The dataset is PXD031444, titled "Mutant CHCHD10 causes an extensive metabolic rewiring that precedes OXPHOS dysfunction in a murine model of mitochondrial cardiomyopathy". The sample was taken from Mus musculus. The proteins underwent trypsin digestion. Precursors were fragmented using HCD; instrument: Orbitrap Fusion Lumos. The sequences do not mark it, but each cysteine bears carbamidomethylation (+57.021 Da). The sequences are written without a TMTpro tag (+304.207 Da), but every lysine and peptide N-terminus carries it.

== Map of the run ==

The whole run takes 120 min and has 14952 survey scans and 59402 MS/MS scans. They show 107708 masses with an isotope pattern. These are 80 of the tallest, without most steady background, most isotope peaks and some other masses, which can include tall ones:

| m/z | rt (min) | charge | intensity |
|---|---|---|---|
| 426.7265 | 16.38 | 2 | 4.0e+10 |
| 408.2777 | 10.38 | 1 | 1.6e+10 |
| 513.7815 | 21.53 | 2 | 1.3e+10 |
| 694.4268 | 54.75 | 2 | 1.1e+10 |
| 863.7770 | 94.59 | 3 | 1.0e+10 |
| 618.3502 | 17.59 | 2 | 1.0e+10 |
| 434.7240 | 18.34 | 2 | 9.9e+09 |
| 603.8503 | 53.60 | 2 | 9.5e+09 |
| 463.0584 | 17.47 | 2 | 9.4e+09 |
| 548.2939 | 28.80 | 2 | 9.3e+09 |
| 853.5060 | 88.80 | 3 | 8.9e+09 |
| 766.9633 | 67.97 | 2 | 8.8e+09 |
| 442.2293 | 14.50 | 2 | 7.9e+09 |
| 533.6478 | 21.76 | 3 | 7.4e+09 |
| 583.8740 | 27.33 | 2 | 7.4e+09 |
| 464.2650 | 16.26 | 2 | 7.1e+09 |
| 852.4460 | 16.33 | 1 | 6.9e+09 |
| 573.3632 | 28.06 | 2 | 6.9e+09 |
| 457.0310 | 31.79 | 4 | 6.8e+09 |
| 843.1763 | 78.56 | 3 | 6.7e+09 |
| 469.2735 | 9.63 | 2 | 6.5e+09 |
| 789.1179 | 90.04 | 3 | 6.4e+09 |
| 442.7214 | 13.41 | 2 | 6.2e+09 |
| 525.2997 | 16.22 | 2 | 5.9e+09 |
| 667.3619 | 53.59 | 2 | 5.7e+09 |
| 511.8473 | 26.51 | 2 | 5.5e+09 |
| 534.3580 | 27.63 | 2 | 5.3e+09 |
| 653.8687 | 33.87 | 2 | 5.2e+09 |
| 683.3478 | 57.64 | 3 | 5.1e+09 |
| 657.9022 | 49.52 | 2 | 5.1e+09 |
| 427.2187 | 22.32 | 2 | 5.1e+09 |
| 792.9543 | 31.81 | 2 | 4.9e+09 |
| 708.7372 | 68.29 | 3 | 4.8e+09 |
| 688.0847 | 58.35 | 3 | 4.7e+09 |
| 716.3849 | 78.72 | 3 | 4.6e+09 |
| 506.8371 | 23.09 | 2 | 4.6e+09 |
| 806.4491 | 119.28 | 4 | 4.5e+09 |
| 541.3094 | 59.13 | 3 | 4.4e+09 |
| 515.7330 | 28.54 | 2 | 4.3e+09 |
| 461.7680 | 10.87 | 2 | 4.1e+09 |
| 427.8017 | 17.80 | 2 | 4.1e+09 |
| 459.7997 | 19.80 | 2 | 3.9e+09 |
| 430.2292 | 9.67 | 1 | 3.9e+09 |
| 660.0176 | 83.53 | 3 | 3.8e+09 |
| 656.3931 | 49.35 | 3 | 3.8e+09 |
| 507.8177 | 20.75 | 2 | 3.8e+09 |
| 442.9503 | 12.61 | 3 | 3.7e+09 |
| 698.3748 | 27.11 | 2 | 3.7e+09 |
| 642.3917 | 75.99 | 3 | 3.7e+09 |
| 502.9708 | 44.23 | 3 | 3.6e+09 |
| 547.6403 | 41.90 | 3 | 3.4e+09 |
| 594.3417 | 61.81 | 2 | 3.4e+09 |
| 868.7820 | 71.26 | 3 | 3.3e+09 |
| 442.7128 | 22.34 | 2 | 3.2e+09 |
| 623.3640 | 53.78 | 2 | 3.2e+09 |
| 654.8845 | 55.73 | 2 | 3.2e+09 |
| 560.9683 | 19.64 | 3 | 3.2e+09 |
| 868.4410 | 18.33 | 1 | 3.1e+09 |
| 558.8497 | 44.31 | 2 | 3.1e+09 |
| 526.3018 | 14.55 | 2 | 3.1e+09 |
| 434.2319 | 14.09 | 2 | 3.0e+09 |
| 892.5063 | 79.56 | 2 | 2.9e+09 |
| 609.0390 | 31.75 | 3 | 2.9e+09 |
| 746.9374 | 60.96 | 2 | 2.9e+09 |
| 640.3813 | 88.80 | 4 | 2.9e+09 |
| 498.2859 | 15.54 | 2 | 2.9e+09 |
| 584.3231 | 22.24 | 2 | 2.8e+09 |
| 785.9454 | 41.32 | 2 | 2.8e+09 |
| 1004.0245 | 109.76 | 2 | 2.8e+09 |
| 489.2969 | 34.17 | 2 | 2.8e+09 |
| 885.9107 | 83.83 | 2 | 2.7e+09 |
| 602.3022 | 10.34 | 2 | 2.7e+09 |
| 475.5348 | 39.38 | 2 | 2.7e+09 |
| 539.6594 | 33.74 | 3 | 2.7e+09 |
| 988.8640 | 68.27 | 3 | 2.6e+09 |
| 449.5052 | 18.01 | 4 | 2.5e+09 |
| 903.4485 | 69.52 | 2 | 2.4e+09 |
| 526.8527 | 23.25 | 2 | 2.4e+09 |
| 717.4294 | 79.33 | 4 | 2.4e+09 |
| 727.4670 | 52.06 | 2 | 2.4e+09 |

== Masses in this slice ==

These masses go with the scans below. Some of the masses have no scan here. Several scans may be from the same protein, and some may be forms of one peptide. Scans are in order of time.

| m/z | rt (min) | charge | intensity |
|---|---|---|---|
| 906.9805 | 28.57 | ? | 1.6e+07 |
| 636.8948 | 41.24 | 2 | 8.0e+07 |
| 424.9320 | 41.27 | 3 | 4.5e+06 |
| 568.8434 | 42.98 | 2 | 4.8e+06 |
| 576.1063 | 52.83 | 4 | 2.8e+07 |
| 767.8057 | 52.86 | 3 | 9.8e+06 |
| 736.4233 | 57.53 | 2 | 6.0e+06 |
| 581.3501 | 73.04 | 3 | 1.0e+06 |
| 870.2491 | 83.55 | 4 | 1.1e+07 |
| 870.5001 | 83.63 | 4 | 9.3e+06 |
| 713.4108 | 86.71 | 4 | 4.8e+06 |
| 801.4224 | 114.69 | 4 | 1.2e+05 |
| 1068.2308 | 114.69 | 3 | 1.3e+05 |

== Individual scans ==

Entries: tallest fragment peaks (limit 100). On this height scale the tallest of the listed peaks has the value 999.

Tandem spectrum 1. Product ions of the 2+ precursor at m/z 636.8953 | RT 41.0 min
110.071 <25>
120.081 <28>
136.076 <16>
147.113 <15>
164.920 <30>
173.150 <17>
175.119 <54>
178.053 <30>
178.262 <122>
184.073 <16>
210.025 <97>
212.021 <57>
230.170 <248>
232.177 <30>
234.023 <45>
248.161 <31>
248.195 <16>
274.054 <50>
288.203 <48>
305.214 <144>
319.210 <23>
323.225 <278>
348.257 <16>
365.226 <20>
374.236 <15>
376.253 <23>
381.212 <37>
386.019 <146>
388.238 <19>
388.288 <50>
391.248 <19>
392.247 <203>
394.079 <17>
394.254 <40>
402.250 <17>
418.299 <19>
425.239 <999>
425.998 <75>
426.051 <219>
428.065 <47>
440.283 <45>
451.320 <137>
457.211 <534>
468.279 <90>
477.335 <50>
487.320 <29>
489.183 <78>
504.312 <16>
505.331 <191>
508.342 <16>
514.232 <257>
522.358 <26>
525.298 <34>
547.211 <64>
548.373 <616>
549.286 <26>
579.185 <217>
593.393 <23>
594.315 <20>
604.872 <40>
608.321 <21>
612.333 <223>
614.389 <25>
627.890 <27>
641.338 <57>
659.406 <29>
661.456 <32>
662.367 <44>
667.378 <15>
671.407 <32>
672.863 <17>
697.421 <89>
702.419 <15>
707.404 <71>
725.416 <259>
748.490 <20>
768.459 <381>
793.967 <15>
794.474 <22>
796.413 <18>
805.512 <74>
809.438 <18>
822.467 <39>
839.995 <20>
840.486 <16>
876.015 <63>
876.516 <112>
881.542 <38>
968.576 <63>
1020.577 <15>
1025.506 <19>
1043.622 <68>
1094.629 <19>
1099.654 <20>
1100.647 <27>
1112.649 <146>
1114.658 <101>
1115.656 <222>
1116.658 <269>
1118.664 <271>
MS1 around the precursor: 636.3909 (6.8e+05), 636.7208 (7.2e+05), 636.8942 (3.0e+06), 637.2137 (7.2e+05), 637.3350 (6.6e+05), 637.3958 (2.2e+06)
Matched peaks:
  768.459 y6
  392.247 b1
  505.331 b2
  305.214 whole tag
  175.119 y1
  477.335 a2
  881.542 y7
  671.407 y5
  487.320 b2-H2O
  627.890 prec-H2O^2+
Sequence: SLPRRSPR - probable

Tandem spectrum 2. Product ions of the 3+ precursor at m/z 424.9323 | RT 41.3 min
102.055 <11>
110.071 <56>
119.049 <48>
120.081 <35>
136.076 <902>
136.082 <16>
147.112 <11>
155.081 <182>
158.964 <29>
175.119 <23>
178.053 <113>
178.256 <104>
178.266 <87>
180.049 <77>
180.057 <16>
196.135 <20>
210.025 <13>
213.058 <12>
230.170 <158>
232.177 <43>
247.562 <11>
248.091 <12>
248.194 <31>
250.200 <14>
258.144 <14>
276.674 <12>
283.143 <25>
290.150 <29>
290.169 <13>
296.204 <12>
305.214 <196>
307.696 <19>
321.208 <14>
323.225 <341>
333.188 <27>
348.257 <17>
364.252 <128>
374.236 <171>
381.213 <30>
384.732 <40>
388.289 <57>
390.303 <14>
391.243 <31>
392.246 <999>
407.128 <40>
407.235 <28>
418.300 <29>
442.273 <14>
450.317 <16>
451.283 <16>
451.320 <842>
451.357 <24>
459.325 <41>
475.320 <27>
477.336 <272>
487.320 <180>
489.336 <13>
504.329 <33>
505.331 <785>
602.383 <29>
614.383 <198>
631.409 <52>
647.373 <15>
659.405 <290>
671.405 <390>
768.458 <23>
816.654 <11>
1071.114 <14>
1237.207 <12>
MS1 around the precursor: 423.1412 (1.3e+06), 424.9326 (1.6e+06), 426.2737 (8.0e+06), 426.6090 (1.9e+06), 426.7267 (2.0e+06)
Same neutral mass as scan 1, at another charge and at about the same time. Shared peaks include scan 1's b1, b2, y1, y5 and y6.
Matched peaks:
  392.246 b1
  505.331 b2
  671.405 y5
  477.336 a2
  305.214 whole tag
  487.320 b2-H2O
  364.252 a1
  384.732 y6^2+
  602.383 b3
  768.458 y6
  175.119 y1
Sequence: SLPRRSPR - probable

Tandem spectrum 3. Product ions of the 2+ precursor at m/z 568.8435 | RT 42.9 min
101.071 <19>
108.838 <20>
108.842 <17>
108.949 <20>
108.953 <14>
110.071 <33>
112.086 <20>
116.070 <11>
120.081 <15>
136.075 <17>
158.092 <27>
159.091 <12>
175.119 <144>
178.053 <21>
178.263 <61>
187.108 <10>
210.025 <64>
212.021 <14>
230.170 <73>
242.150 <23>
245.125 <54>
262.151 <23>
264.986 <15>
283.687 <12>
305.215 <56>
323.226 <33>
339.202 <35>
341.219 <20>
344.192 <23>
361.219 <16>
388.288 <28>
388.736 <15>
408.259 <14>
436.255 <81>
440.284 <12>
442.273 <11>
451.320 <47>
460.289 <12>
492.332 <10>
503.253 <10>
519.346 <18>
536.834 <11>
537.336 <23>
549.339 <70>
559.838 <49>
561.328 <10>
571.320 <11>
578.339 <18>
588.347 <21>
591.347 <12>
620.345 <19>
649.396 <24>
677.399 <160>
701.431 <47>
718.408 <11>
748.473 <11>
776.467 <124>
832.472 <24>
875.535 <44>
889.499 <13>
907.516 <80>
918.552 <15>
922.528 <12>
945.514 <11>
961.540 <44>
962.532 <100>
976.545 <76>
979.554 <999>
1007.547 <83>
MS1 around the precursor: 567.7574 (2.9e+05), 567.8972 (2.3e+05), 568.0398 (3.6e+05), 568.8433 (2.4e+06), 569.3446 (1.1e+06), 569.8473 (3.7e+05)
Matched peaks:
  677.399 b3
  175.119 y1
  776.467 b4
  436.255 b1
  549.339 b2
  305.215 whole tag
  245.125 y2-NH3
  559.838 prec-H2O^2+
  701.431 y6
  875.535 b5
  158.092 y1-NH3
  262.151 y2
  344.192 y3-NH3
  588.347 y5
  112.086 Imm-R-NH3
  341.219 int IQV
  101.071 Imm-Q
  361.219 y3
  408.259 a1
  440.284 int IQVV
  460.289 y4
  571.320 y5-NH3
  748.473 a4
  442.273 y4-H2O
Sequence: MIQVVSR - secure

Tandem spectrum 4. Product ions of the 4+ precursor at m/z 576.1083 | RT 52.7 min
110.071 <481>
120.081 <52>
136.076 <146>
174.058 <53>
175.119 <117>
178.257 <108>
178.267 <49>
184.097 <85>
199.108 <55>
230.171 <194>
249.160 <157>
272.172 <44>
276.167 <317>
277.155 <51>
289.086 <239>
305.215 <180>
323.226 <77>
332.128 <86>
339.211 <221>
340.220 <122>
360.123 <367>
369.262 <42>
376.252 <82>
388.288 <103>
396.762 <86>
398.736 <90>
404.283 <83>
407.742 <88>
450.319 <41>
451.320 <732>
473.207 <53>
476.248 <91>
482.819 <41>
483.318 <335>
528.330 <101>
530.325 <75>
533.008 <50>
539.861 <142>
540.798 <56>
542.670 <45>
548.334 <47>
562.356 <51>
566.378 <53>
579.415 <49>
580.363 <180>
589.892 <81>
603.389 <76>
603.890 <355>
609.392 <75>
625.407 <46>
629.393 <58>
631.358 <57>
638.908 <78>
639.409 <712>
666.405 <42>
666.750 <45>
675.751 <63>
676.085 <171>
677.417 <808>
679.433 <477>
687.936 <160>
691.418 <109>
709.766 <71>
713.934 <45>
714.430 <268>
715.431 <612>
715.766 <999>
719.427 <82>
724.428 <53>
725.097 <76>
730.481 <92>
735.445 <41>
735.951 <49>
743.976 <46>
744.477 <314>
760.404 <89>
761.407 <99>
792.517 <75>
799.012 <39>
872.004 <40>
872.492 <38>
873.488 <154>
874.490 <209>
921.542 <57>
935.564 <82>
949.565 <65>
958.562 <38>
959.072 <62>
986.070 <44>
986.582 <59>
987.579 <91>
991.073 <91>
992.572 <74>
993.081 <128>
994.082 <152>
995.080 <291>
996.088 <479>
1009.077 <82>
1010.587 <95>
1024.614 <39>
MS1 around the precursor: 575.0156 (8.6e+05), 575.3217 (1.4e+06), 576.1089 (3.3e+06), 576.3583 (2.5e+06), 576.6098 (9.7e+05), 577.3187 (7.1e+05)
Matched peaks:
  677.417 y3
  451.320 y1
  639.409 b6^2+
  110.071 Imm-H
  603.890 b5^2+
  483.318 b3^2+
  744.477 b8^2+
  339.211 y3^2+
  580.363 y2
  305.215 whole tag
  687.936 b7^2+
  539.861 b4^2+
  398.736 y4-H2O^2+
  407.742 y4^2+
  562.356 y2-H2O
  548.334 y7^2+
  369.262 b1^2+
  1024.614 y6
Sequence: KLDIQAPLHPEK - secure

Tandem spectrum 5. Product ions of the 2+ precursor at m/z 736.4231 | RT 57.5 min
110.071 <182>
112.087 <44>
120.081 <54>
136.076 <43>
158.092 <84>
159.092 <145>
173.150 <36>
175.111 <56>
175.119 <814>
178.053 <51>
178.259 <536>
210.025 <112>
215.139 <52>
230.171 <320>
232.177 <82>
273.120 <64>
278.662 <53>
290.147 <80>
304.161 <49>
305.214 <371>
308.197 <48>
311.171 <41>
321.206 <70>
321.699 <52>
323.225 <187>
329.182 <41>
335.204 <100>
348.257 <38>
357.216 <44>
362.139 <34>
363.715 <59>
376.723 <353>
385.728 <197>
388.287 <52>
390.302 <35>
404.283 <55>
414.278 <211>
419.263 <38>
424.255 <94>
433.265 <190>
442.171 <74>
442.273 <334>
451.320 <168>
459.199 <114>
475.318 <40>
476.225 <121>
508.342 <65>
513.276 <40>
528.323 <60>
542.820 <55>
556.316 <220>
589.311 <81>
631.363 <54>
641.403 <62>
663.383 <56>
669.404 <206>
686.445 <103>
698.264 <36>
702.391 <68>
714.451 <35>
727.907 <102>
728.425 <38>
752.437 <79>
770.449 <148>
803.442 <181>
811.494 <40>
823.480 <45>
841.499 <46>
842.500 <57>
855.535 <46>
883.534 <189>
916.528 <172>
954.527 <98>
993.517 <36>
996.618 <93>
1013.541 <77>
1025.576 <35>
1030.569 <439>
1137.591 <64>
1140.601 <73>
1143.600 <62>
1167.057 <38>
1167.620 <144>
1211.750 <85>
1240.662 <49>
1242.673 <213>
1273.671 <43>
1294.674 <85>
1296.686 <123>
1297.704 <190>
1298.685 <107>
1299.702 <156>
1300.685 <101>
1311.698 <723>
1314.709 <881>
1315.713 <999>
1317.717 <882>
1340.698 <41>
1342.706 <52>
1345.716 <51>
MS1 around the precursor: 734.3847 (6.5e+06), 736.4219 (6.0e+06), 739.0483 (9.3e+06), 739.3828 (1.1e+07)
Matched peaks:
  175.119 y1
  1030.569 y8
  305.214 whole tag
  376.723 b4-H2O^2+
  442.273 b1
  556.316 b2
  414.278 a1
  669.404 b3
  385.728 b4^2+
  433.265 b5-H2O^2+
  883.534 b5
  110.071 Imm-H
  803.442 y6
  916.528 y7
  770.449 b4
  159.092 Imm-W
  476.225 y3
  459.199 y3-NH3
  727.907 prec-NH3^2+
  996.618 b6
  158.092 y1-NH3
  589.311 y4
  290.147 y2
  752.437 b4-H2O
  1013.541 y8-NH3
  702.391 y5
  273.120 y2-NH3
  641.403 a3
  528.323 a2
  855.535 a5
  112.087 Imm-R-NH3
  311.171 int NIT-H2O
  329.182 int NIT
Sequence: HNITLLWDR - secure

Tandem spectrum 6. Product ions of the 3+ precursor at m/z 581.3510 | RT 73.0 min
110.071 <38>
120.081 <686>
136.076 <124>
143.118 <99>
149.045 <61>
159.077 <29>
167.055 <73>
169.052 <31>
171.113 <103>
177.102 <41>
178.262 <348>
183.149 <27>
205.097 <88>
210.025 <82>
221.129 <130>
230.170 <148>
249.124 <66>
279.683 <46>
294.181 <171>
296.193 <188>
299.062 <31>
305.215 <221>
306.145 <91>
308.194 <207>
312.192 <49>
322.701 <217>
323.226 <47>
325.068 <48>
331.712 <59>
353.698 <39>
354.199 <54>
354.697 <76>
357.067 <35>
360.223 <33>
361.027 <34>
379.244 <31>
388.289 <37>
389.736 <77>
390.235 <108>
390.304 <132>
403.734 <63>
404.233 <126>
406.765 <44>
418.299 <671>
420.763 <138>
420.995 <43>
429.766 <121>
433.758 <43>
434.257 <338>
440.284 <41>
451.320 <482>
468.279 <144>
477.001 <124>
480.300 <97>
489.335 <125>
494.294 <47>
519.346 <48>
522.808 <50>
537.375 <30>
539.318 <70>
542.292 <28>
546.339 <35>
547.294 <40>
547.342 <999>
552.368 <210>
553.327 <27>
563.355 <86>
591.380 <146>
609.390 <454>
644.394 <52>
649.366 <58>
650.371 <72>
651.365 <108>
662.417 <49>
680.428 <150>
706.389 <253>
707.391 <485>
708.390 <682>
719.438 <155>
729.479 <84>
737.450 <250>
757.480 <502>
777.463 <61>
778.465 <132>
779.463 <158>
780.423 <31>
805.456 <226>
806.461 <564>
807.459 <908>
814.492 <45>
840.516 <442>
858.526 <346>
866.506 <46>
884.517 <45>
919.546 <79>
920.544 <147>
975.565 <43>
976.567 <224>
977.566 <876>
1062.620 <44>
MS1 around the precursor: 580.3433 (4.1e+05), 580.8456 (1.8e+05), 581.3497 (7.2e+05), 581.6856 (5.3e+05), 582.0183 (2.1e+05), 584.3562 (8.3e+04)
Matched peaks:
  547.342 b2
  120.081 Imm-F
  757.480 b4
  451.320 y1
  609.390 y3
  840.516 b5-H2O
  858.526 b5
  434.257 b1
  737.450 y5
  305.215 whole tag
  552.368 y2
  296.193 y3-H2O^2+
  294.181 int PLT-H2O
  719.438 y5-H2O
  680.428 y4
  591.380 y3-H2O
  306.145 int TFG
  729.479 a4
  331.712 y4-H2O^2+
  644.394 b3
  662.417 y4-H2O
  312.192 int PLT
  519.346 a2
  866.506 y6-H2O
  884.517 y6
  1062.620 b7
  433.758 y6-H2O^2+
  360.223 y5-H2O^2+
Sequence: ELPLTFGAGTK - uncertain; else EIPLTFGAGTK - uncertain

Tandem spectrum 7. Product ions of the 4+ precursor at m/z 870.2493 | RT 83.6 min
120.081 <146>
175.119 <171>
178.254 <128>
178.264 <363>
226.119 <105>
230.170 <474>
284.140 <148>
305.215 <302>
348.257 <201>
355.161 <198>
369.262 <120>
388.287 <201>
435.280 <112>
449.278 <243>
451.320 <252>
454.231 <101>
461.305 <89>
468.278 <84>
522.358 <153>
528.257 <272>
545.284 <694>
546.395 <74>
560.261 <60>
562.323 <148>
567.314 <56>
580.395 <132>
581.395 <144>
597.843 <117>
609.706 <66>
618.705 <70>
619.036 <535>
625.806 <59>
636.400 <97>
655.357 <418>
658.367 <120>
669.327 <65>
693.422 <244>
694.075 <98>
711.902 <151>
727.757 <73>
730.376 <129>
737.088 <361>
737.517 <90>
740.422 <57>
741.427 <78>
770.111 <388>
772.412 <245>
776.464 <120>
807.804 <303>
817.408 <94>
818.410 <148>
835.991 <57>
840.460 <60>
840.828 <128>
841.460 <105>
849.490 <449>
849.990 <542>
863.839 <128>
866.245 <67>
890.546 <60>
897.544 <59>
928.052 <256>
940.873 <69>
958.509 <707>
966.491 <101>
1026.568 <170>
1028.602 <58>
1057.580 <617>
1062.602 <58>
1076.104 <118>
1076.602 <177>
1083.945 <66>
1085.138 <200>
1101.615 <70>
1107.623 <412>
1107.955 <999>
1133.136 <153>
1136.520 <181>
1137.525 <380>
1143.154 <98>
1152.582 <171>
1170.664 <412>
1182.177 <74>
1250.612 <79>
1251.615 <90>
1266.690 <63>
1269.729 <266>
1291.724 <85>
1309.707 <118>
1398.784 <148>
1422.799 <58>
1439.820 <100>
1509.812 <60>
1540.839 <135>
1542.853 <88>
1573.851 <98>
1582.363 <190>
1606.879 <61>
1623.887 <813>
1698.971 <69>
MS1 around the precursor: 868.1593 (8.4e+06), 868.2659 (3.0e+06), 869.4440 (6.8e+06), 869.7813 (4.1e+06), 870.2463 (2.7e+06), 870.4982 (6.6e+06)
Matched peaks:
  1623.887 y14
  958.509 y8
  545.284 y4
  1057.580 y9
  619.036 b8^3+
  655.357 b6^2+
  1170.664 y10
  770.111 b12^3+
  737.088 b11^3+
  807.804 b13^3+
  305.215 whole tag
  528.257 y4-NH3
  1269.729 y11
  928.052 b8^2+
  772.412 y6
  449.278 b2^2+
  1085.138 y16^2+
  355.161 int PQE
  175.119 y1
  711.902 b7^2+
  562.323 b4^2+
  284.140 int PW
  1398.784 y12
  840.828 b14^3+
  369.262 b1^2+
  658.367 y5
  1309.707 b6
  597.843 b5^2+
  226.119 int PQ
  454.231 int PQEV
  694.075 b10^3+
  737.517 b1
  546.395 int LK
  940.873 b17^3+
  1509.812 y13-NH3
  897.544 b2
  1028.602 y15^2+
  1422.799 b7
  567.314 int PQEVL
Sequence: KCPEADLKPQEVLVSVNIPWSR - secure
Looks chimeric with: YFDSFGDLSSASAIM[Oxidation]GNAK (3+, m/z 869.11): y1 451.320, y2 522.358, y3 636.400, y4 693.422, b3 730.376, b4 817.408, y5 840.460, b7 1136.520

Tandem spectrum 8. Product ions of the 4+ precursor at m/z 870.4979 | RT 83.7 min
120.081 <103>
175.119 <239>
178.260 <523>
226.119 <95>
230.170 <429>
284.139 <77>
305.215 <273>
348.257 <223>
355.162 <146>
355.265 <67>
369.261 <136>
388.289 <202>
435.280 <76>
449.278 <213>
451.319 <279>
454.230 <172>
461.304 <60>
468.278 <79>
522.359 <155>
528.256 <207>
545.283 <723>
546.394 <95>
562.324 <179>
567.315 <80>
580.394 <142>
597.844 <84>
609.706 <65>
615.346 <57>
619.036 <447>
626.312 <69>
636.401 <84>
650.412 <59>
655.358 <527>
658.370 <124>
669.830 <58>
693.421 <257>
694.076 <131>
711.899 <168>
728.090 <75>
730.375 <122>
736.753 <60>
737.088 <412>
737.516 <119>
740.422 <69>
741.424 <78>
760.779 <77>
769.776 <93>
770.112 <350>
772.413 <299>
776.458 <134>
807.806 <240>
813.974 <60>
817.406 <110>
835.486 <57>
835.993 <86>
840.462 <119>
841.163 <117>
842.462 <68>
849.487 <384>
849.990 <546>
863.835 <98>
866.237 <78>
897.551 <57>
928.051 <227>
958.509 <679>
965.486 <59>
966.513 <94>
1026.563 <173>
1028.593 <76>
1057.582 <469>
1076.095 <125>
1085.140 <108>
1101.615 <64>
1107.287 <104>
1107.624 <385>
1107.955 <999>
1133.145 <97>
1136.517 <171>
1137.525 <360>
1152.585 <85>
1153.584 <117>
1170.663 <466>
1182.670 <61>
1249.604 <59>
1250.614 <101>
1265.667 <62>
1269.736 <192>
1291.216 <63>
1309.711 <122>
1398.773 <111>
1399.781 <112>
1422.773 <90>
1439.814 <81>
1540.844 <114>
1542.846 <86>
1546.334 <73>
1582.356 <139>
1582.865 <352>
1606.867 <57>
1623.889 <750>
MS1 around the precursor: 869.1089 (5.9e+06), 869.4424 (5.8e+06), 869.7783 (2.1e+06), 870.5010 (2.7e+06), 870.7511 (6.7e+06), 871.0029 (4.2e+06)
Matched peaks:
  1623.889 y14
  545.283 y4
  958.509 y8
  655.358 b6^2+
  1057.582 y9
  1170.663 y10
  619.036 b8^3+
  737.088 b11^3+
  770.112 b12^3+
  772.413 y6
  305.215 whole tag
  807.806 b13^3+
  175.119 y1
  928.051 b8^2+
  449.278 b2^2+
  528.256 y4-NH3
  1269.736 y11
  562.324 b4^2+
  454.230 int PQEV
  711.899 b7^2+
  355.162 int PQE
  369.261 b1^2+
  694.076 b10^3+
  658.370 y5
  1309.711 b6
  737.516 b1
  1399.781 y12 isotope
  1398.773 y12
  1085.140 y16^2+
  226.119 int PQ
  546.394 int LK
  597.844 b5^2+
  567.315 int PQEVL
  284.139 int PW
  1028.593 y15^2+
  1291.216 y20^2+
  897.551 b2
  1606.867 y14-NH3
Sequence: KCPEADLKPQEVLVSVNIPWSR selected as M+1 - secure

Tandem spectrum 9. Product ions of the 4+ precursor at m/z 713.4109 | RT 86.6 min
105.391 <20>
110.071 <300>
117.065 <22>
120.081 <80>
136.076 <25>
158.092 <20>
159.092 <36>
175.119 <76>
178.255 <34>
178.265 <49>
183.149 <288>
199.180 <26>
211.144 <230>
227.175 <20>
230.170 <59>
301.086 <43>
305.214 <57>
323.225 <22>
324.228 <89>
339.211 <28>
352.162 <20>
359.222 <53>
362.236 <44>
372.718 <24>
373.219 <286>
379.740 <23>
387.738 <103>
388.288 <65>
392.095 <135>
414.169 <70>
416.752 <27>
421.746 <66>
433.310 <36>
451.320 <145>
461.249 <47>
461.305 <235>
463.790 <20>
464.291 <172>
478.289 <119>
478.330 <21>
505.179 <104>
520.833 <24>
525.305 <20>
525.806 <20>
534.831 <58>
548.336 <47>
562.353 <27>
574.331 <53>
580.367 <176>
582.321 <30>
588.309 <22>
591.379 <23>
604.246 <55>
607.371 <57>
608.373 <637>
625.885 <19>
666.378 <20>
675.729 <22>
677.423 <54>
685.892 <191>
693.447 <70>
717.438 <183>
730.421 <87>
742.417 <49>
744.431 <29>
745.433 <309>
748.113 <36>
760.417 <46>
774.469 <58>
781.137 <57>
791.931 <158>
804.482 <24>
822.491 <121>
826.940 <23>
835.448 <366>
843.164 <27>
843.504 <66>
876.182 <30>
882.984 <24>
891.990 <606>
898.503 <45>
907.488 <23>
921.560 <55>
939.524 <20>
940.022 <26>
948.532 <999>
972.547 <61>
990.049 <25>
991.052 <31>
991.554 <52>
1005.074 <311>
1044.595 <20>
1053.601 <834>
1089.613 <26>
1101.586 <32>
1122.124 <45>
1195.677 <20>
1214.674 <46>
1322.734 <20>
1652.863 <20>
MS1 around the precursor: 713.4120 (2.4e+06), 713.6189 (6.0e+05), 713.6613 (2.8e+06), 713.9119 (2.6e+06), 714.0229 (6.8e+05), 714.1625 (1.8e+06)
Matched peaks:
  948.532 y17^2+
  1053.601 y19^2+
  608.373 b3
  891.990 y16^2+
  835.448 y15^2+
  1005.074 y18^2+
  745.433 b4
  110.071 Imm-H
  183.149 int PI-CO
  373.219 b4^2+
  461.305 b2
  211.144 int PI
  685.892 y12^2+
  717.438 a4
  791.931 y14^2+
  478.289 b6^2+
  324.228 int PII
  730.421 y7
  120.081 Imm-F
  175.119 y1
  421.746 b5^2+
  843.504 y8
  972.547 y9
  534.831 b7^2+
  305.214 whole tag
  574.331 y5
  461.249 y4
  1214.674 y11
  1122.124 y20^2+
  362.236 b1
  433.310 a2
  1101.586 y10
  940.022 y17-NH3^2+
  1089.613 b17^2+
  199.180 int II-CO
  882.984 y16-H2O^2+
  826.940 y15-NH3^2+
  1044.595 y19-H2O^2+
  158.092 y1-NH3
  1652.863 y15-NH3
  227.175 int II
  939.524 y17-H2O^2+
  625.885 b9-H2O^2+
Sequence: GVFHPIIISPDRIEELGVISQAR - secure

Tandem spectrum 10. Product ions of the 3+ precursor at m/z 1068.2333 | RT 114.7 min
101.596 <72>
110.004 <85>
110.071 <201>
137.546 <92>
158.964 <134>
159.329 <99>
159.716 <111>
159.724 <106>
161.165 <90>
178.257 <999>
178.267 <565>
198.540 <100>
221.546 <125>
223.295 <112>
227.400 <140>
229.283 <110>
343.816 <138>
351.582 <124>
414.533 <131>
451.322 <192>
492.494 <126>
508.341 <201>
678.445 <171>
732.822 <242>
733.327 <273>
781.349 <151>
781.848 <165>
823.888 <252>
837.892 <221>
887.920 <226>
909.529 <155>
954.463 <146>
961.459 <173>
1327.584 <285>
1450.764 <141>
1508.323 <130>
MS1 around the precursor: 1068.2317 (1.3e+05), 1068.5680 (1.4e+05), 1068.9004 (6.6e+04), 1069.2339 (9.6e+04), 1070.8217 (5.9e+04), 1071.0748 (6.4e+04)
Matched peaks:
  1327.584 b8
  733.327 b9^2+ isotope
  732.822 b9^2+
  837.892 b11^2+
  508.341 y2
  110.071 Imm-H
  451.322 y1
  678.445 y4
  781.848 b10^2+ isotope
  909.529 y7
  781.349 b10^2+
  954.463 b5
Sequence: ENGWYDEEHPLVFLFLGSSGIGK - probable

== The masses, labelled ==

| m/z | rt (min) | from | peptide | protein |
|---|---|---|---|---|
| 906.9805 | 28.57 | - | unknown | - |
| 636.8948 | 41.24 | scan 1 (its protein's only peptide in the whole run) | SLPRRSPR | Uncharacterized protein (Q9D605) (rests on one peptide) |
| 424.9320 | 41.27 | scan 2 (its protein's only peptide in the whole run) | SLPRRSPR | Uncharacterized protein (Q9D605) (rests on one peptide) |
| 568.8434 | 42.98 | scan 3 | MIQVVSR | Aox1 |
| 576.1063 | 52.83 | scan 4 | KLDIQAPLHPEK | Clpb |
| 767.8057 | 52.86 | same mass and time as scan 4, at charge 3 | KLDIQAPLHPEK | Clpb |
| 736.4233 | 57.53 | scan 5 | HNITLLWDR | Clpb |
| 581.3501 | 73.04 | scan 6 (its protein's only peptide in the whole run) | ELPLTFGAGTK (I or L uncertain) | Ig kappa chain V-III region PC 7175 (P01671) (rests on one peptide) |
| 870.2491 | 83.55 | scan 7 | KCPEADLKPQEVLVSVNIPWSR | Aox1 |
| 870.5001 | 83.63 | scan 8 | KCPEADLKPQEVLVSVNIPWSR selected as M+1 | Aox1 |
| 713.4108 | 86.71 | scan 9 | GVFHPIIISPDRIEELGVISQAR | Aox1 |
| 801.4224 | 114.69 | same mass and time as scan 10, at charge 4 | ENGWYDEEHPLVFLFLGSSGIGK | Clpb |
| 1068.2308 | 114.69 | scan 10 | ENGWYDEEHPLVFLFLGSSGIGK | Clpb |

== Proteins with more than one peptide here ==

- Scans 3, 7, 8 and 9: 3 peptides of Aldehyde oxidase 1 (Aox1, O54754). These scans cover residues 278-300, 398-419 and 1050-1056 of its 1333 residues.
- Scans 4, 5 and 10: 3 peptides of Mitochondrial disaggregase (Clpb, Q60649). These scans cover residues 335-357, 565-573 and 661-672 of its 677 residues.